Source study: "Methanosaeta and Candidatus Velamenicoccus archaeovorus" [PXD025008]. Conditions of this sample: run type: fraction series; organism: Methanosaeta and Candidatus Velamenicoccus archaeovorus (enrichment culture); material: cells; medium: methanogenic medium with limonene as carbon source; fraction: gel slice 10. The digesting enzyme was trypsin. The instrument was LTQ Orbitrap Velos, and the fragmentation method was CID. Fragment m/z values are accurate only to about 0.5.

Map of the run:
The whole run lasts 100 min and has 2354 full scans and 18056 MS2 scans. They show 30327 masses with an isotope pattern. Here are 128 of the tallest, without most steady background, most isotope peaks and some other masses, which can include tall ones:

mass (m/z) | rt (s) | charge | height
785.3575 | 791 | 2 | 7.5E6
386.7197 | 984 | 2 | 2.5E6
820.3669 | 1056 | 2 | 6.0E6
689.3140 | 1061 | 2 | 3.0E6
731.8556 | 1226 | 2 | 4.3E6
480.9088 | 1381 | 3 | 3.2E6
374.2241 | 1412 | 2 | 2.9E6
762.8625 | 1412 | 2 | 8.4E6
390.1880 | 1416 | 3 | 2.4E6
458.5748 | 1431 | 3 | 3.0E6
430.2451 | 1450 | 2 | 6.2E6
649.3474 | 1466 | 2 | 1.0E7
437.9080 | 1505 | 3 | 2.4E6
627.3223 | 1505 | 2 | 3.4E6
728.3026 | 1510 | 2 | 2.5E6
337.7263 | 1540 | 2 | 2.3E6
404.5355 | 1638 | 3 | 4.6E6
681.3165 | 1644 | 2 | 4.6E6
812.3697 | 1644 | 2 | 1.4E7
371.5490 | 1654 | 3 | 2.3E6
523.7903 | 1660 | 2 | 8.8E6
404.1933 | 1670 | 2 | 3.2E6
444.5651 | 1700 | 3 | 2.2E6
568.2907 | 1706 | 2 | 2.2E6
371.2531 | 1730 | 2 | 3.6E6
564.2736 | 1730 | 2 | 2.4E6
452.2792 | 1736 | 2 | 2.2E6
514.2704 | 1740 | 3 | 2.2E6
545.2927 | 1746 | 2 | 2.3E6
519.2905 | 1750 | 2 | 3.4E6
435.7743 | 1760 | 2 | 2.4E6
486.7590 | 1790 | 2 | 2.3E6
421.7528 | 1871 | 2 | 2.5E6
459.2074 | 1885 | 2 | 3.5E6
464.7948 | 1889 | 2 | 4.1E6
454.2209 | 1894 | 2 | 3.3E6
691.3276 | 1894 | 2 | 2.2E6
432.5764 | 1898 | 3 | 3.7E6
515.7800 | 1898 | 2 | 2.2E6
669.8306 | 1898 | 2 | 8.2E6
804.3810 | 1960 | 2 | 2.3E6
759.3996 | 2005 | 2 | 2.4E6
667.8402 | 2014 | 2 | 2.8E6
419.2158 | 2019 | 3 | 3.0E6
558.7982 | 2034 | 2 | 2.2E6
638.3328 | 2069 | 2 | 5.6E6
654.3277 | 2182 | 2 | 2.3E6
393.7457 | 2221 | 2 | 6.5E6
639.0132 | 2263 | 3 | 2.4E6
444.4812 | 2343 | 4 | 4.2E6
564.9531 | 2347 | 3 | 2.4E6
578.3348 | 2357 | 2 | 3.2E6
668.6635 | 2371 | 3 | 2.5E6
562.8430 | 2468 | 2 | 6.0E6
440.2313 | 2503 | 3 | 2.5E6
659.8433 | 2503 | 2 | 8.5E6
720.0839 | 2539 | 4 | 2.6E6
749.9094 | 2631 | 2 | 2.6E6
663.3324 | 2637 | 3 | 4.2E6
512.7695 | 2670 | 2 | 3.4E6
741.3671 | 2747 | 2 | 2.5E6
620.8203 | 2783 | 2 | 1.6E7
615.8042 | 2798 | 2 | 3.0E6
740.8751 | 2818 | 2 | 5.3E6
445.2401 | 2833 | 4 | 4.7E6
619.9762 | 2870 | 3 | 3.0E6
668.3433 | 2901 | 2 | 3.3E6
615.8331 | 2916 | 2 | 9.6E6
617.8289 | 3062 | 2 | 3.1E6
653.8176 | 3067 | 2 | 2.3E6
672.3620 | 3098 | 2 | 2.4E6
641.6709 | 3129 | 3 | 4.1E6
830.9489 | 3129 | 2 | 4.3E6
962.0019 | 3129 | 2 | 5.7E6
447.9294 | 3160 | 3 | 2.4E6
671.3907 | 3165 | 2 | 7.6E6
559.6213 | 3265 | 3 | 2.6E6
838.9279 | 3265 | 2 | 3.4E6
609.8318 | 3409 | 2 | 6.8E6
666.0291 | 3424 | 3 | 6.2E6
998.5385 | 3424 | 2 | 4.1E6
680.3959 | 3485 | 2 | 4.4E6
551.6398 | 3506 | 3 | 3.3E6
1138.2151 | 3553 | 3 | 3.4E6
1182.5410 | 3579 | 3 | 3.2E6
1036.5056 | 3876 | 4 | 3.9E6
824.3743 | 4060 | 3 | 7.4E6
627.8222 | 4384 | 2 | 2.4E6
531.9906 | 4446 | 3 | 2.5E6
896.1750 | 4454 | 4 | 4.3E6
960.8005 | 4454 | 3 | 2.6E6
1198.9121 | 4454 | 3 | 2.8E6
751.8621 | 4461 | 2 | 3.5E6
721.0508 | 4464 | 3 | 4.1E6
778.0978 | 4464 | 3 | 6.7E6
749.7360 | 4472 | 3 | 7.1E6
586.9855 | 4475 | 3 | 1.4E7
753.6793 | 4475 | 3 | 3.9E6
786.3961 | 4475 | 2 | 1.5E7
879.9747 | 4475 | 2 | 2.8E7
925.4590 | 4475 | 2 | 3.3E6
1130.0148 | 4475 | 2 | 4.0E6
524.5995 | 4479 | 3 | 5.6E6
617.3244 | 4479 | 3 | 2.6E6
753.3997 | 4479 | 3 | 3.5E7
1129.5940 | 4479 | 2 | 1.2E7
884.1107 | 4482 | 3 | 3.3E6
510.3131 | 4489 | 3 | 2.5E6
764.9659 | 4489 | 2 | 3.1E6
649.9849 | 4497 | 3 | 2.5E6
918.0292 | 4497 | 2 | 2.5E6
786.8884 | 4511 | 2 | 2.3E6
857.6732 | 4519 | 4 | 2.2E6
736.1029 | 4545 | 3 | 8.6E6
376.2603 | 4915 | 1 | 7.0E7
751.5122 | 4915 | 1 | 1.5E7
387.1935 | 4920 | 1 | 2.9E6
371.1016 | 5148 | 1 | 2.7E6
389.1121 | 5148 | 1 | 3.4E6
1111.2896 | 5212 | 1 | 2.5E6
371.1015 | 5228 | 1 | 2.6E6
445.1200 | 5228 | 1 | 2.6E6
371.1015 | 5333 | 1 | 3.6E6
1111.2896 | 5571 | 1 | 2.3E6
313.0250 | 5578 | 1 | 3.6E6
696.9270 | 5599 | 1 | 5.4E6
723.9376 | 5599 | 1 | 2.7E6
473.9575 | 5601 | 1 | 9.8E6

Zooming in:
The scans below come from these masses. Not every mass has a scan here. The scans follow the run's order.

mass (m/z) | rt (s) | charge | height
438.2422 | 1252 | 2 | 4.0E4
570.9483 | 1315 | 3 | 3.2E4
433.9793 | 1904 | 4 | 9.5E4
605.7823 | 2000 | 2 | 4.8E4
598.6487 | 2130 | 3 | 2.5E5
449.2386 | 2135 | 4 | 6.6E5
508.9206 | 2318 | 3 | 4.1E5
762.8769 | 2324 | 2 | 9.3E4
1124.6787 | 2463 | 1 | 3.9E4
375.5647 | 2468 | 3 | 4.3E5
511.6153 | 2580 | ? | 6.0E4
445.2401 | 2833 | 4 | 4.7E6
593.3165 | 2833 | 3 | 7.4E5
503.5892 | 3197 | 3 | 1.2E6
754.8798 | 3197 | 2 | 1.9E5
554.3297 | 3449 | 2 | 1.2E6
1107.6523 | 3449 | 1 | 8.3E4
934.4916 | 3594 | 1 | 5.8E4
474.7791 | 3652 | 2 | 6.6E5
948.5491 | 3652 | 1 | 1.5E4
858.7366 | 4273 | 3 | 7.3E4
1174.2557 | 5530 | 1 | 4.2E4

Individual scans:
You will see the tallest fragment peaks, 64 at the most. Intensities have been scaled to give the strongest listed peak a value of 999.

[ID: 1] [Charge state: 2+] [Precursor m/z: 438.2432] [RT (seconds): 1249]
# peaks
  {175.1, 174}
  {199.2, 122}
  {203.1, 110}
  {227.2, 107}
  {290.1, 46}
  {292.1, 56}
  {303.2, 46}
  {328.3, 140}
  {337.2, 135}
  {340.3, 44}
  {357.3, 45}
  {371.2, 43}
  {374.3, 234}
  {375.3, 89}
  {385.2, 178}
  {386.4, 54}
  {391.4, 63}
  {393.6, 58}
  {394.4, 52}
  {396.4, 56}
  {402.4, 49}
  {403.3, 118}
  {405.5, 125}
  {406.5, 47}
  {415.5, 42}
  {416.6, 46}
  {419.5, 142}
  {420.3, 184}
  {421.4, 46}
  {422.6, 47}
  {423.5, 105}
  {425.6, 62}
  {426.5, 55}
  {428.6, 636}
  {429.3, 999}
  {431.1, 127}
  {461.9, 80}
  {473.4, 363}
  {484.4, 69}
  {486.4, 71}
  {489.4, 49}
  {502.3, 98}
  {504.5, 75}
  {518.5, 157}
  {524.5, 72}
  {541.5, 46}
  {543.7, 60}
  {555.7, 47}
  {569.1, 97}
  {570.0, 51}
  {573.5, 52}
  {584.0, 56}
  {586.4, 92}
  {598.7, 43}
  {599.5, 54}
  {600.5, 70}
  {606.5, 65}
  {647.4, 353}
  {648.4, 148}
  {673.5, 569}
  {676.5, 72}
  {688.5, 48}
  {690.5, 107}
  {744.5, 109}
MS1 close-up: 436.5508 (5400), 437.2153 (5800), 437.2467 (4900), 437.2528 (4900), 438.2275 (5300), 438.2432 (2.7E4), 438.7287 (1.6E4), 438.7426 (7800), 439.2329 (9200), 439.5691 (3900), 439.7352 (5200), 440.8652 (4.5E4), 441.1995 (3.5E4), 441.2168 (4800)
Match: MASIVAQR [95%]
Annotation:
303.2 y2
374.3 y3
473.4 y4
586.4 y5
673.5 y6
337.2 y6²⁺
744.5 y7
203.1 b2
290.1 b3
403.3 b4
502.3 b5
357.3 y3-NH3
385.2 b4-H2O
484.4 b5-H2O
175.1 y1 or a2
429.3 prec-H2O²⁺

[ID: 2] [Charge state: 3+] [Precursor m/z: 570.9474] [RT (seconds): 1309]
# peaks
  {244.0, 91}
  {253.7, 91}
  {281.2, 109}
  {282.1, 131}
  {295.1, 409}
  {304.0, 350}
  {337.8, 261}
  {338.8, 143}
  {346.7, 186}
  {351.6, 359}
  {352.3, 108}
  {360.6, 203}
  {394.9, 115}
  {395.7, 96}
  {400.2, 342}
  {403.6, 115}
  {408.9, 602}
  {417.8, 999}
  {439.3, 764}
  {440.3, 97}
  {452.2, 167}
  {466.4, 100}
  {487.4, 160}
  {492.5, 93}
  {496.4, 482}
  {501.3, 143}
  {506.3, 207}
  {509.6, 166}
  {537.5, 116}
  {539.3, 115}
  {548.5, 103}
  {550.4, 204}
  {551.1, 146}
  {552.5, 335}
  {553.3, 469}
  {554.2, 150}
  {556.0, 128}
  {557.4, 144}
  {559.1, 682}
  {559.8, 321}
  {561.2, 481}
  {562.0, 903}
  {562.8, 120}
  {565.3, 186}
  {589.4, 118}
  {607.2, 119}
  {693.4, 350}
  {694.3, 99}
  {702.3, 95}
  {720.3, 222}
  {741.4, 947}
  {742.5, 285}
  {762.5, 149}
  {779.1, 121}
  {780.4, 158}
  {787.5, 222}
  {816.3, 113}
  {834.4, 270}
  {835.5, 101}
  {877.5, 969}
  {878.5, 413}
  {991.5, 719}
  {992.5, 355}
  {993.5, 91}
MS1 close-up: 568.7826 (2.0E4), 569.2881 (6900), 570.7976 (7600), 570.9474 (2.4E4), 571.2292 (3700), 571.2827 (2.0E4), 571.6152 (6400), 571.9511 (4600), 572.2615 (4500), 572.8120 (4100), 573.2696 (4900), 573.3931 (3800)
Match: HGSSHTINPSQINYR [99%]
Annotation:
452.2 y3
565.3 y4
693.4 y5
780.4 y6
877.5 y7
439.3 y7²⁺
991.5 y8
496.4 y8²⁺
787.5 y14²⁺
282.1 b3
253.7 b5²⁺
607.2 b6
304.0 b6²⁺
720.3 b7
360.6 b7²⁺
834.4 b8
417.8 b8²⁺
466.4 b9²⁺
702.3 b7-H2O
408.9 b8-H2O²⁺
506.3 b5 or y13³⁺
694.3 y5 13C
835.5 b8 13C
878.5 y7 13C
992.5 y8 13C

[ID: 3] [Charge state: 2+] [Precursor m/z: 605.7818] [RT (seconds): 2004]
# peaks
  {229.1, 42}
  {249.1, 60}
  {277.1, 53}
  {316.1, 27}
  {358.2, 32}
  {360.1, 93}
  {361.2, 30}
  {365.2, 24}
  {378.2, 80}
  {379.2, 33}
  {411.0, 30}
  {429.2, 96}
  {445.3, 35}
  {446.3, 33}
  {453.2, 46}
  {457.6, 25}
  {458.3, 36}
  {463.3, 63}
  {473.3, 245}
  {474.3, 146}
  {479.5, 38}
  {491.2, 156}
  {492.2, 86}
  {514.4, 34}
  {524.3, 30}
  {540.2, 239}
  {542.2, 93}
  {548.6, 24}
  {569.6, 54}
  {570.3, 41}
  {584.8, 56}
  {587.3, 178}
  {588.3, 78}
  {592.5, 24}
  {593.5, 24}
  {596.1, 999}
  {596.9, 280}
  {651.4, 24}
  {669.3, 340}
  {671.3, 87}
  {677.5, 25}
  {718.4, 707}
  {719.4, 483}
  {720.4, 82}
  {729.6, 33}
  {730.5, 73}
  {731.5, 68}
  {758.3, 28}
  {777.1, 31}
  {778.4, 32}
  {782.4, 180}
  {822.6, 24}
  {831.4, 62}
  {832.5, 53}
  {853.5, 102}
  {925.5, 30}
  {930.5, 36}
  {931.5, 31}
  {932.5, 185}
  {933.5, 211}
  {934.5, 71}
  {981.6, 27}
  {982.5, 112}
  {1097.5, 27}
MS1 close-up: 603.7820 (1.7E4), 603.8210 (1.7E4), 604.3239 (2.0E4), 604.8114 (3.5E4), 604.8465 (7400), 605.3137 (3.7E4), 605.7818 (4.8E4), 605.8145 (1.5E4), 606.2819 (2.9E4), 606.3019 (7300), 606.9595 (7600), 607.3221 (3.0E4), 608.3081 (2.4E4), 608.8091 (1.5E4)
Match: IDEALESYDR [99%]
Annotation:
453.2 y3
540.2 y4
669.3 y5
782.4 y6
853.5 y7
982.5 y8
1097.5 y9
229.1 b2
358.2 b3
429.2 b4
542.2 b5
671.3 b6
758.3 b7
524.3 b5-H2O
596.9 prec-H2O²⁺

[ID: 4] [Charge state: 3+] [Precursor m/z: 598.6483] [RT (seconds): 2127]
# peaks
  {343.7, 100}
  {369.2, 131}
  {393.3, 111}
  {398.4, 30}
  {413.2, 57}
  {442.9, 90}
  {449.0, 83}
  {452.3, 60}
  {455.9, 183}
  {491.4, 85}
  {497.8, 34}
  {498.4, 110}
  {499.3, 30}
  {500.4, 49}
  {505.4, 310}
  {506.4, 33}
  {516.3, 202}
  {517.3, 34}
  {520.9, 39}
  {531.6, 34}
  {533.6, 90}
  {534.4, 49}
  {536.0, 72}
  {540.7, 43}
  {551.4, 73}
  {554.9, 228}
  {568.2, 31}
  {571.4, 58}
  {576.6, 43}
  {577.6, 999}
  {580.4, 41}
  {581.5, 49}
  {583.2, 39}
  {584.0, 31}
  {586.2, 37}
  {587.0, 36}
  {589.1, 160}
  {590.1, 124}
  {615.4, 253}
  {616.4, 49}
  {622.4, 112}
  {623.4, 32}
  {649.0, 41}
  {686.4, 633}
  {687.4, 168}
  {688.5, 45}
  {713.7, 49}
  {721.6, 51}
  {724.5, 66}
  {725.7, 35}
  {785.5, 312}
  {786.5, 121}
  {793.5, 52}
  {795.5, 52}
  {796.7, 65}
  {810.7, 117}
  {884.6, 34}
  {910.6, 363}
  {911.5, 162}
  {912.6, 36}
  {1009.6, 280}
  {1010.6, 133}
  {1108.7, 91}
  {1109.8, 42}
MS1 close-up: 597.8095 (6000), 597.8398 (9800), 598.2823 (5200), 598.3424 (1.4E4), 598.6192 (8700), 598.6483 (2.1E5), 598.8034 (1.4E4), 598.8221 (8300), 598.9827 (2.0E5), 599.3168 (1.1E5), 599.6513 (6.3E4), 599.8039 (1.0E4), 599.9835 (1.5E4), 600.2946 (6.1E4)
Match: LRDIPEADVVAVM(ox)GHR [99%]
Annotation:
369.2 y3
516.3 y4
615.4 y5
686.4 y6
343.7 y6²⁺
785.5 y7
393.3 y7²⁺
884.6 y8
442.9 y8²⁺
500.4 y9²⁺
536.0 y10²⁺
649.0 y12²⁺
498.4 b4
724.5 b6
795.5 b7
910.6 b8
455.9 b8²⁺
1009.6 b9
505.4 b9²⁺
1108.7 b10
554.9 b10²⁺
810.7 b15²⁺
491.4 y9-H2O²⁺
517.3 y4 13C
616.4 y5 13C
687.4 y6 13C
725.7 b6 13C
786.5 y7 13C
911.5 b8 13C
1010.6 b9 13C
1109.8 b10 13C

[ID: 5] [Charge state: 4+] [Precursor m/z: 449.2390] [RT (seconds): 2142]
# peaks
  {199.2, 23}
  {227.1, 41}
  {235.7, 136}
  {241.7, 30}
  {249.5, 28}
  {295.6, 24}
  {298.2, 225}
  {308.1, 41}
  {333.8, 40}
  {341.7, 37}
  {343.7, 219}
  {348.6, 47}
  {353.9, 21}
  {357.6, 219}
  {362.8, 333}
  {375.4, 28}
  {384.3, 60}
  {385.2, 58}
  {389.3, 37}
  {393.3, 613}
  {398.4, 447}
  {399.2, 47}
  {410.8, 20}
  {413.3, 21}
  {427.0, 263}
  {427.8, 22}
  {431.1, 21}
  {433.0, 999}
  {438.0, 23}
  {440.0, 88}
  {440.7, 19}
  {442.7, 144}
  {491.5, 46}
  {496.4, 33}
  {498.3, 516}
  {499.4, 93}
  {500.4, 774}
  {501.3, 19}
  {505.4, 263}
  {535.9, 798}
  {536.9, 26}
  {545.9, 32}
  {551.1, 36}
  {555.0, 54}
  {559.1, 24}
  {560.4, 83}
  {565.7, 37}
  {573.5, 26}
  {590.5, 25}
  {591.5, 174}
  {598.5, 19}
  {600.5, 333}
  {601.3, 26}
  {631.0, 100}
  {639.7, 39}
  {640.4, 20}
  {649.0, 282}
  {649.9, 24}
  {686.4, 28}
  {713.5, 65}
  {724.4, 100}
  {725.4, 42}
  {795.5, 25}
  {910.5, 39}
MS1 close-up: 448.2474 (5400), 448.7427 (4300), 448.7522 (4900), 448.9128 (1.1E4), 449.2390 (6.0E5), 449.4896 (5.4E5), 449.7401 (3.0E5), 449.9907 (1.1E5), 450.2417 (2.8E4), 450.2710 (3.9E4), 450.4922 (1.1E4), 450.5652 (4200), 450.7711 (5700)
Same neutral mass as scan 4, at another charge and at about the same time. The peaks in common include scan 4's b9²⁺, y6, y6²⁺, y7²⁺, y8²⁺, y9²⁺, y10²⁺ and y12²⁺.
Match: LRDIPEADVVAVM(ox)GHR [99%]
Annotation:
686.4 y6
343.7 y6²⁺
393.3 y7²⁺
442.7 y8²⁺
500.4 y9²⁺
535.9 y10²⁺
357.6 y10³⁺
600.5 y11²⁺
649.0 y12²⁺
433.0 y12³⁺
498.3 b4
298.2 b5²⁺
724.4 b6
362.8 b6²⁺
795.5 b7
398.4 b7²⁺
910.5 b8
505.4 b9²⁺
590.5 b11²⁺
713.5 b13²⁺
591.5 y11-H2O²⁺
631.0 b12-H2O²⁺
499.4 b4 13C
725.4 b6 13C

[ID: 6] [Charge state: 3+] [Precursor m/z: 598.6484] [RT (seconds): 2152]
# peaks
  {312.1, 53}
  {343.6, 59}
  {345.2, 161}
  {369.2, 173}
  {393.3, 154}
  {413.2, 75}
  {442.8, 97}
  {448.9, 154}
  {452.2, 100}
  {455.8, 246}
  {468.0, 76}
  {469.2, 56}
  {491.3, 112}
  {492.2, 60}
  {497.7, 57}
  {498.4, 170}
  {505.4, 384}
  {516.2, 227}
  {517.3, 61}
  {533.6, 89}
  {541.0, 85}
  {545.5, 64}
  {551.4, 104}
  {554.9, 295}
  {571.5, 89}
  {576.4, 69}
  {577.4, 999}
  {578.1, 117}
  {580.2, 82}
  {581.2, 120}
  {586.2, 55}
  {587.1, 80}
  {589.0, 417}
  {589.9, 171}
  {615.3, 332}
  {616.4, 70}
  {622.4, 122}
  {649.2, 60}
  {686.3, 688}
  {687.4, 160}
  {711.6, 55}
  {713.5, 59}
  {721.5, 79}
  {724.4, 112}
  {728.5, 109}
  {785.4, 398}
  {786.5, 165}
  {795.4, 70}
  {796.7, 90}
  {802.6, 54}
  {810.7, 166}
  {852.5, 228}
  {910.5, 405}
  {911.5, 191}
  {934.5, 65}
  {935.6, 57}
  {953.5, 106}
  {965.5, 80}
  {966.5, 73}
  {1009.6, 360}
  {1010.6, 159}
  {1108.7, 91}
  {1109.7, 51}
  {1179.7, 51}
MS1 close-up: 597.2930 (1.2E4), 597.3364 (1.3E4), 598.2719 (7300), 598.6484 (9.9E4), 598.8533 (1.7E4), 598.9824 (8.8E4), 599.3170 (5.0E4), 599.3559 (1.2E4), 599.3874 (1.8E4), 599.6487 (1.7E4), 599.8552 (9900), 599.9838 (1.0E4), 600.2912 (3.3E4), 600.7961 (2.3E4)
The same precursor as scan 4 and at about the same time. Recurring here: that scan's y3, y4, y5, y6, y6²⁺, y7, y7²⁺ and y8²⁺.
Match: LRDIPEADVVAVM(ox)GHR [99%]
Annotation:
312.1 y2
369.2 y3
516.2 y4
615.3 y5
686.3 y6
343.6 y6²⁺
785.4 y7
393.3 y7²⁺
442.8 y8²⁺
498.4 b4
724.4 b6
795.4 b7
910.5 b8
455.8 b8²⁺
1009.6 b9
505.4 b9²⁺
1108.7 b10
554.9 b10²⁺
1179.7 b11
713.5 b13²⁺
810.7 b15²⁺
491.3 y9-H2O²⁺
577.4 b5-H2O
517.3 y4 13C
616.4 y5 13C
687.4 y6 13C
786.5 y7 13C
911.5 b8 13C
1010.6 b9 13C
1109.7 b10 13C

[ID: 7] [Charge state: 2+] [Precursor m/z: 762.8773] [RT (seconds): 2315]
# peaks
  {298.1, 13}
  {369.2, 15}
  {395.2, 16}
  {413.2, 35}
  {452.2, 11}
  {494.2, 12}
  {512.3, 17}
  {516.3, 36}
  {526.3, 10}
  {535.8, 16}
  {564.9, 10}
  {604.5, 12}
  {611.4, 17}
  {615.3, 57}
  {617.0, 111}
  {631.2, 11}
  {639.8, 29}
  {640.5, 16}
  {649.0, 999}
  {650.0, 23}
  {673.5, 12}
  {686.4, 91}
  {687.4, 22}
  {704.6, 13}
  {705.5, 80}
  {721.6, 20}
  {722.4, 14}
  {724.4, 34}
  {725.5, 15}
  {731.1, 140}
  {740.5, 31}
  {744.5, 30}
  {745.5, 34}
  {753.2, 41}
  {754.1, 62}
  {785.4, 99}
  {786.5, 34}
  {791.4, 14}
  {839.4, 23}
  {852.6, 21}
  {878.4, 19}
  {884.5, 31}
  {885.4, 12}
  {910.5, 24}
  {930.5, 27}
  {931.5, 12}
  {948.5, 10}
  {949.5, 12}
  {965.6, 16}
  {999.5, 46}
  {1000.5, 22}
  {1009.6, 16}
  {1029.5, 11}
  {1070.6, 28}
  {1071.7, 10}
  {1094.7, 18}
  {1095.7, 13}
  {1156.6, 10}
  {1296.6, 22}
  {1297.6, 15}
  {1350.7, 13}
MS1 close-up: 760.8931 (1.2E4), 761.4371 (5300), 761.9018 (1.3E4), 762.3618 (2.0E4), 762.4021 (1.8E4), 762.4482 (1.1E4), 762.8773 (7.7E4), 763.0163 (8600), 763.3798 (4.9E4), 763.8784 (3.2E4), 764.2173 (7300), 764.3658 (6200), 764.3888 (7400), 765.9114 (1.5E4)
Relative to scan 4, this peptide measures about 269.18 Da lighter. Recurring here: that scan's y4, y5, y6, y7, y8 and y12²⁺. Shifted by that mass: scan 4's b9 to 740.5 (b7 here), b10 to 839.4 (b8 here).
Match: DIPEADVVAVM(ox)GHR [99%]
Annotation:
516.3 y4
615.3 y5
686.4 y6
785.4 y7
884.5 y8
999.5 y9
1070.6 y10
1296.6 y12
649.0 y12²⁺
705.5 y13²⁺
740.5 b7
839.4 b8
910.5 b9
1009.6 b10
754.1 prec-H2O²⁺
687.4 y6 13C
786.5 y7 13C
885.4 y8 13C
1000.5 y9 13C
1071.7 y10 13C
1297.6 y12 13C

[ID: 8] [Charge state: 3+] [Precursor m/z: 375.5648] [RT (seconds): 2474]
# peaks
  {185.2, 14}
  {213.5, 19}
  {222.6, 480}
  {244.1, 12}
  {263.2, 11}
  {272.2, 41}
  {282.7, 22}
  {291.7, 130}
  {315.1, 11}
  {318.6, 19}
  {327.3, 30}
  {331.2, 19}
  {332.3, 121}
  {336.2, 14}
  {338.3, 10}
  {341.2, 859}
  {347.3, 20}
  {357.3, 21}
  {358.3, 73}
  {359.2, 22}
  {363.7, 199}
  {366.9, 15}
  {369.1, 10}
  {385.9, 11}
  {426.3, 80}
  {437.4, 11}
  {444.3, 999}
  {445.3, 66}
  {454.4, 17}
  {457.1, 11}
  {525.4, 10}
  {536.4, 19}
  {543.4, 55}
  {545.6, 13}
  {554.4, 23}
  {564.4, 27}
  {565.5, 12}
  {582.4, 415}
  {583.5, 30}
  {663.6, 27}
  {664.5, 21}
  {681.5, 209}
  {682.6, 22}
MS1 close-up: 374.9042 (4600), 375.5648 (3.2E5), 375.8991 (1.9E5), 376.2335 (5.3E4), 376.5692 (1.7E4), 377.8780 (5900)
Match: QLLVQVPTAR [99%]
Annotation:
347.3 y3
444.3 y4
222.6 y4²⁺
543.4 y5
272.2 y5²⁺
582.4 b5
291.7 b5²⁺
681.5 b6
341.2 b6²⁺
564.4 b5-H2O
282.7 b5-H2O²⁺
663.6 b6-H2O
332.3 b6-H2O²⁺
445.3 y4 13C
565.5 b5-H2O 13C
583.5 b5 13C
682.6 b6 13C

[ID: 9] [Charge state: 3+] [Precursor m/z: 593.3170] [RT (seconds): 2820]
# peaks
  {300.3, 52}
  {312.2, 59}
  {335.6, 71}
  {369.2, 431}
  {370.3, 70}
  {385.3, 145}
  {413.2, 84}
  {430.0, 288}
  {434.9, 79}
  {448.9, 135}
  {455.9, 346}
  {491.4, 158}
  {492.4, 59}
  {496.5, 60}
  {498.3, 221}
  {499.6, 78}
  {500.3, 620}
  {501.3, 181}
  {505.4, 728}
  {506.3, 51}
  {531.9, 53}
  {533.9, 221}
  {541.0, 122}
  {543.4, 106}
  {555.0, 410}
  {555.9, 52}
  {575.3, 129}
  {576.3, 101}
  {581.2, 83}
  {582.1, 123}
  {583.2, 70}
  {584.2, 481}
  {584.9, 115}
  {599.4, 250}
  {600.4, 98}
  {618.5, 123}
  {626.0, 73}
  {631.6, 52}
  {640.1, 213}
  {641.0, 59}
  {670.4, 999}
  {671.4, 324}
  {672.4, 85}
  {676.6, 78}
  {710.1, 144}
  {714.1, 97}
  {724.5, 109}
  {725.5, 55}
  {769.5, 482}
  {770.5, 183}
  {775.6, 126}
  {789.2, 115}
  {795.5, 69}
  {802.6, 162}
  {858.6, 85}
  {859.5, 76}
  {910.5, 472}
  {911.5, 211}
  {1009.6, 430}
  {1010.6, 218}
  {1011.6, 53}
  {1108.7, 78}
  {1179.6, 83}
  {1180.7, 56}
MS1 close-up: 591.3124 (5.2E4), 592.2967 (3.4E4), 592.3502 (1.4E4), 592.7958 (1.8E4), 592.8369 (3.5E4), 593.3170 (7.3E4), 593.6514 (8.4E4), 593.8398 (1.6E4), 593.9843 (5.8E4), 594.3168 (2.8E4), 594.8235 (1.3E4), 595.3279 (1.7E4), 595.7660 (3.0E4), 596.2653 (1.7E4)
Against scan 4, the neutral mass is about 15.99 Da lighter. Recurring here: that scan's b7, b8, b8²⁺, b9, b9²⁺, b10, b10²⁺ and y3. Shifted by that mass, divided by the ion's charge: that scan's b15²⁺ to 802.6, y4 to 500.3, y5 to 599.4, y6 to 670.4, y6²⁺ to 335.6.
Match: LRDIPEADVVAVMGHR [99%]
Annotation:
312.2 y2
369.2 y3
500.3 y4
599.4 y5
300.3 y5²⁺
670.4 y6
335.6 y6²⁺
769.5 y7
434.9 y8²⁺
385.3 b3
498.3 b4
724.5 b6
795.5 b7
910.5 b8
455.9 b8²⁺
1009.6 b9
505.4 b9²⁺
1108.7 b10
555.0 b10²⁺
1179.6 b11
640.1 b12²⁺
802.6 b15²⁺
496.5 b9-H2O²⁺
370.3 y3 13C
501.3 y4 13C
600.4 y5 13C
671.4 y6 13C
725.5 b6 13C
770.5 y7 13C
911.5 b8 13C
1010.6 b9 13C
1180.7 b11 13C

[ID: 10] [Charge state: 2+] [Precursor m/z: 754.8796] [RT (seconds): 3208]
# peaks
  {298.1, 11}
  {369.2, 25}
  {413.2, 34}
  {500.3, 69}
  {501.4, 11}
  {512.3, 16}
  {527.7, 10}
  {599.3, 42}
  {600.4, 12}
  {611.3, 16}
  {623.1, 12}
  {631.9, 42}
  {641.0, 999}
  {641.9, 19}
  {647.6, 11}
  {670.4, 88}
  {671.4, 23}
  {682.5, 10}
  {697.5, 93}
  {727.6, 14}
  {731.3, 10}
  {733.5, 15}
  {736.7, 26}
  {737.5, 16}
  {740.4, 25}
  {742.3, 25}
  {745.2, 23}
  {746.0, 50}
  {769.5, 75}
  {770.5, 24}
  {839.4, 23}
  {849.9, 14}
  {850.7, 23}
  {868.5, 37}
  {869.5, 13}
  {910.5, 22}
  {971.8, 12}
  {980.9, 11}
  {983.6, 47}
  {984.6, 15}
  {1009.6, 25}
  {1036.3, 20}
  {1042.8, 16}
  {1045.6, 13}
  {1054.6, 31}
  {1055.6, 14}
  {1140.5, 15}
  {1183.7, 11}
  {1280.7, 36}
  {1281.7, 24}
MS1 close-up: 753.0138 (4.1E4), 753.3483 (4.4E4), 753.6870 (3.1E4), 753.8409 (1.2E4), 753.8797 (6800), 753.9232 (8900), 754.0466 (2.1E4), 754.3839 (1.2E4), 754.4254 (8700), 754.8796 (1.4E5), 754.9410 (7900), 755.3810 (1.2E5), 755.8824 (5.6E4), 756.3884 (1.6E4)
Compared with scan 7, this peptide measures about 16.00 Da lighter. The peaks in common include that scan's b7, b8, b9 and b10. Moved by the same mass: that scan's y4 to 500.3, y5 to 599.3, y6 to 670.4, y7 to 769.5, y8 to 868.5.
Match: DIPEADVVAVMGHR [99%]
Annotation:
369.2 y3
500.3 y4
599.3 y5
670.4 y6
769.5 y7
868.5 y8
983.6 y9
1054.6 y10
1280.7 y12
641.0 y12²⁺
697.5 y13²⁺
740.4 b7
839.4 b8
910.5 b9
1009.6 b10
631.9 y12-H2O²⁺
746.0 prec-H2O²⁺
501.4 y4 13C
600.4 y5 13C
671.4 y6 13C
770.5 y7 13C
869.5 y8 13C
984.6 y9 13C
1055.6 y10 13C
1281.7 y12 13C

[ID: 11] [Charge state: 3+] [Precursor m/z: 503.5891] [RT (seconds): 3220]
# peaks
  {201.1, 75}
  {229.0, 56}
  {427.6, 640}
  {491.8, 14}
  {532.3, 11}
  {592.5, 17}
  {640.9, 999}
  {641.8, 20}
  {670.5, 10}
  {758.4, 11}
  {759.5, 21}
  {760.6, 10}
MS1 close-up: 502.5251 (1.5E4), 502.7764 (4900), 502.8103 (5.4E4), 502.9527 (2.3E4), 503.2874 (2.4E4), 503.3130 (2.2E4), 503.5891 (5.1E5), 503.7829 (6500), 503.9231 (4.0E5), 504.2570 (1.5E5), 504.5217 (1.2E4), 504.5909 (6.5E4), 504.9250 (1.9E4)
Match: DIPEADVVAVMGHR [90%]
Annotation:
640.9 y12²⁺
427.6 y12³⁺
229.0 b2
201.1 a2

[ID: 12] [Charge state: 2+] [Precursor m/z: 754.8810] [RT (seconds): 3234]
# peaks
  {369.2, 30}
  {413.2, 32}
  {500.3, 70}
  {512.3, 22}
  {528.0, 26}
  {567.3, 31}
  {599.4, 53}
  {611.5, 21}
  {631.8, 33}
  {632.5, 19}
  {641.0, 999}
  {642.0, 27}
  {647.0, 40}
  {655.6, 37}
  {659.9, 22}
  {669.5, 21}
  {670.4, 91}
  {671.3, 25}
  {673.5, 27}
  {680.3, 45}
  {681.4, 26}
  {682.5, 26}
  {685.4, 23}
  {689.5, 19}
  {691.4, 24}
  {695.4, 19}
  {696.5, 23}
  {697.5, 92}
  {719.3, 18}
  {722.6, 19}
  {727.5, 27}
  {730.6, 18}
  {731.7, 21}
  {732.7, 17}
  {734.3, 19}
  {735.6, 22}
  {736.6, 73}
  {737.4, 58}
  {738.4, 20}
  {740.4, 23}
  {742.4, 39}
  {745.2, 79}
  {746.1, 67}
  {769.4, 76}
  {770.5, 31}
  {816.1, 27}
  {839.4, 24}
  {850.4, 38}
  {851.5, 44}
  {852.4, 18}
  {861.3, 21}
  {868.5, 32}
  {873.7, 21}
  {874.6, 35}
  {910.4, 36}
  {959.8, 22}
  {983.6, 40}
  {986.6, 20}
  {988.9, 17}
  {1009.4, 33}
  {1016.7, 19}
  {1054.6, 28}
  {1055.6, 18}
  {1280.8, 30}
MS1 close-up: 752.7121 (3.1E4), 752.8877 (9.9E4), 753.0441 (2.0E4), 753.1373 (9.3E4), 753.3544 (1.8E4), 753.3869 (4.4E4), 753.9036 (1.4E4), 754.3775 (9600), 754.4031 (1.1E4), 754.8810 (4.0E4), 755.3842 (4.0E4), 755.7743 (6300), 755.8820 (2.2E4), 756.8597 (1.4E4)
The same precursor as scan 10 and at about the same time. The peaks in common include scan 10's y5, y6, y7, y8, y9, y10, y12²⁺ and y13²⁺.
Match: DIPEADVVAVMGHR [99%]
Annotation:
369.2 y3
500.3 y4
599.4 y5
670.4 y6
769.4 y7
868.5 y8
983.6 y9
1054.6 y10
641.0 y12²⁺
697.5 y13²⁺
740.4 b7
839.4 b8
910.4 b9
850.4 y8-H2O
851.5 y8-NH3
671.3 y6 13C
770.5 y7 13C
852.4 y8-NH3 13C
1055.6 y10 13C

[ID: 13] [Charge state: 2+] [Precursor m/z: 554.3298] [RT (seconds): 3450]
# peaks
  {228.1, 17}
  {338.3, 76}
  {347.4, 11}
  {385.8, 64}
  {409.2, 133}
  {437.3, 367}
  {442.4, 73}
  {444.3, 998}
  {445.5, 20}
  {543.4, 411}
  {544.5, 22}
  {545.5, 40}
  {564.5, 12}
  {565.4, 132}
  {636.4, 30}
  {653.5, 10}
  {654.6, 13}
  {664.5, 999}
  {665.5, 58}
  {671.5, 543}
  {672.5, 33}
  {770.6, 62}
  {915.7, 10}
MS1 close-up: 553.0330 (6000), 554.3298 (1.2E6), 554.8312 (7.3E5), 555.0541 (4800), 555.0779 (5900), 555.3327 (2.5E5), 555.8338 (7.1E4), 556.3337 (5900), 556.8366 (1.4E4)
Relative to scan 8, this peptide measures about 17.03 Da lighter. The peaks in common include scan 8's y3, y4 and y5. Moved by the same mass: scan 8's b5 to 565.4, b6 to 664.5.
Match: (pyro)-QLLVQVPTAR [99%]
Annotation:
347.4 y3
444.3 y4
543.4 y5
671.5 y6
770.6 y7
385.8 y7²⁺
442.4 y8²⁺
338.3 b3
437.3 b4
565.4 b5
664.5 b6
653.5 y6-H2O
915.7 b9-H2O
409.2 a4
636.4 a6
545.5 prec-H2O²⁺
445.5 y4 13C
544.5 y5 13C
665.5 b6 13C
672.5 y6 13C

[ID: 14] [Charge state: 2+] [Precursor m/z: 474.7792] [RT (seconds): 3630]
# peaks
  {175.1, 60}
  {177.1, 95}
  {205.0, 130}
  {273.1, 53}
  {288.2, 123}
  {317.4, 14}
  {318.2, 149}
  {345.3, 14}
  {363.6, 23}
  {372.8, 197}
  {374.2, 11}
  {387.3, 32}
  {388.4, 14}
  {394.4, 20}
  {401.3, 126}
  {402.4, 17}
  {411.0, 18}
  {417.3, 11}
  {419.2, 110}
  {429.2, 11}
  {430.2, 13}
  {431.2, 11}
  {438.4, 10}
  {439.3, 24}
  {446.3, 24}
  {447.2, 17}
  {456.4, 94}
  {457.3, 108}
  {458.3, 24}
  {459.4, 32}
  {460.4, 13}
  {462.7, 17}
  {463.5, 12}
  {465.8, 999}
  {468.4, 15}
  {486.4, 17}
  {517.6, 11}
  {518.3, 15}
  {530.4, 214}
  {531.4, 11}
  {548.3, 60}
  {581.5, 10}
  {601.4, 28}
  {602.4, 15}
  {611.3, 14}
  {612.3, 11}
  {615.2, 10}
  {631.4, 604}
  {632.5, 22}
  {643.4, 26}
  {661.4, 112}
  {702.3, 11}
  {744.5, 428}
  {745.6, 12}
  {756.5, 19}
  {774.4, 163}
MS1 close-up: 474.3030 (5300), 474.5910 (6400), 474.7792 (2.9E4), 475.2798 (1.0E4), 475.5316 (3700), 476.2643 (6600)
Match: GFLTELIR [99%]
Annotation:
175.1 y1
288.2 y2
401.3 y3
530.4 y4
631.4 y5
744.5 y6
372.8 y6²⁺
446.3 y7²⁺
205.0 b2
318.2 b3
419.2 b4
548.3 b5
661.4 b6
774.4 b7
643.4 b6-H2O
177.1 a2
465.8 prec-H2O²⁺
402.4 y3 13C
531.4 y4 13C
632.5 y5 13C
745.6 y6 13C

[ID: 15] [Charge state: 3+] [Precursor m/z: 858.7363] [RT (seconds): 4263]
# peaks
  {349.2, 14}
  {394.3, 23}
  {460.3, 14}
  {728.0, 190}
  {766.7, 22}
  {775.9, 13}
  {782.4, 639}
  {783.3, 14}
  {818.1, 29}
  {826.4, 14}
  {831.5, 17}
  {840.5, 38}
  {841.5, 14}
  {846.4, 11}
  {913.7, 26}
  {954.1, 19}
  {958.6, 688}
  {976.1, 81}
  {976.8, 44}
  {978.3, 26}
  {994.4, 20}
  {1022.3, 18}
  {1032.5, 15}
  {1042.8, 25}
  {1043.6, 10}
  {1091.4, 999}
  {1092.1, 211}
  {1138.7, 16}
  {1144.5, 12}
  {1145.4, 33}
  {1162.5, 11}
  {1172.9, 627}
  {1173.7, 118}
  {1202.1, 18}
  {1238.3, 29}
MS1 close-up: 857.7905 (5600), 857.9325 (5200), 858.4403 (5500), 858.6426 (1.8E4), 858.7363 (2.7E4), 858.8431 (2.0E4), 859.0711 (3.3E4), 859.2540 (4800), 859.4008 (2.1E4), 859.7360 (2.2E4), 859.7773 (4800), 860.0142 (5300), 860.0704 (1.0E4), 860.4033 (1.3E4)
Match: VMYPEEFEDLDLEKEGNEIFK [90%]
Annotation:
913.7 y15²⁺
978.3 y16²⁺
1042.8 y17²⁺
1091.4 y18²⁺
728.0 y18³⁺
1172.9 y19²⁺
782.4 y19³⁺
1238.3 y20²⁺
394.3 b3

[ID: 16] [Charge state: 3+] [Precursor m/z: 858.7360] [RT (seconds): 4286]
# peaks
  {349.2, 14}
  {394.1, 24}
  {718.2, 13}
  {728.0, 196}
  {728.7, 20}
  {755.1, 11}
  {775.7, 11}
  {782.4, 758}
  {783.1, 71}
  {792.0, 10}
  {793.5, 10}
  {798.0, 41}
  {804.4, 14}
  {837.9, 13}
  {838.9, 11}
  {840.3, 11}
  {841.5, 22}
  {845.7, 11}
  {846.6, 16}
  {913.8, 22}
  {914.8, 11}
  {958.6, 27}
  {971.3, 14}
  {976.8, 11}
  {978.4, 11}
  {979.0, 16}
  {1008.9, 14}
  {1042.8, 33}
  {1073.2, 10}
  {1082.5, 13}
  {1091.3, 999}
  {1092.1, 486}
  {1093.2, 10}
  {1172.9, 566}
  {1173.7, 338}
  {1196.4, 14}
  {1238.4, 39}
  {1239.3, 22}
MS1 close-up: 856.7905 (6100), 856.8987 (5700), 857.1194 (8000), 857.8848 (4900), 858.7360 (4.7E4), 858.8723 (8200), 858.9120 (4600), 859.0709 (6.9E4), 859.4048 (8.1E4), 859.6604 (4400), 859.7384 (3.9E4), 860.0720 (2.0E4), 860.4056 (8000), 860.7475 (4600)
The same precursor as scan 15 and at about the same time. The peaks in common include scan 15's b3, y15²⁺, y17²⁺, y18²⁺, y18³⁺, y19²⁺, y19³⁺ and y20²⁺.
Match: VMYPEEFEDLDLEKEGNEIFK [99%]
Annotation:
913.8 y15²⁺
1042.8 y17²⁺
1091.3 y18²⁺
728.0 y18³⁺
1172.9 y19²⁺
782.4 y19³⁺
1238.4 y20²⁺
394.1 b3

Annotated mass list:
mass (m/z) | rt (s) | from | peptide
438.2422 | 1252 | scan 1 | MASIVAQR
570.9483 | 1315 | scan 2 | HGSSHTINPSQINYR
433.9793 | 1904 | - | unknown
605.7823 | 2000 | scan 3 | IDEALESYDR
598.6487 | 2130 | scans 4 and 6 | LRDIPEADVVAVM(ox)GHR
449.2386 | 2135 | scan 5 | LRDIPEADVVAVM(ox)GHR
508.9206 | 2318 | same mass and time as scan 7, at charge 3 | DIPEADVVAVM(ox)GHR
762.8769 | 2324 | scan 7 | DIPEADVVAVM(ox)GHR
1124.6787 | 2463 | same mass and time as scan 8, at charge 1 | QLLVQVPTAR
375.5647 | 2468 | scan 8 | QLLVQVPTAR
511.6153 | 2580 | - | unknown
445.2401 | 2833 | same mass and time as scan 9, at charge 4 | LRDIPEADVVAVMGHR
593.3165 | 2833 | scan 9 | LRDIPEADVVAVMGHR
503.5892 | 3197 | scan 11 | DIPEADVVAVMGHR
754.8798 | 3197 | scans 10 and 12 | DIPEADVVAVMGHR
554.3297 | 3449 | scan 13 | (pyro)-QLLVQVPTAR
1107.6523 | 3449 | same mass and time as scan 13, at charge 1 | (pyro)-QLLVQVPTAR
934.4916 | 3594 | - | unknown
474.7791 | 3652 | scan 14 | GFLTELIR
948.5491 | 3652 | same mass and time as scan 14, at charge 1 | GFLTELIR
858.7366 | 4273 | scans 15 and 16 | VMYPEEFEDLDLEKEGNEIFK
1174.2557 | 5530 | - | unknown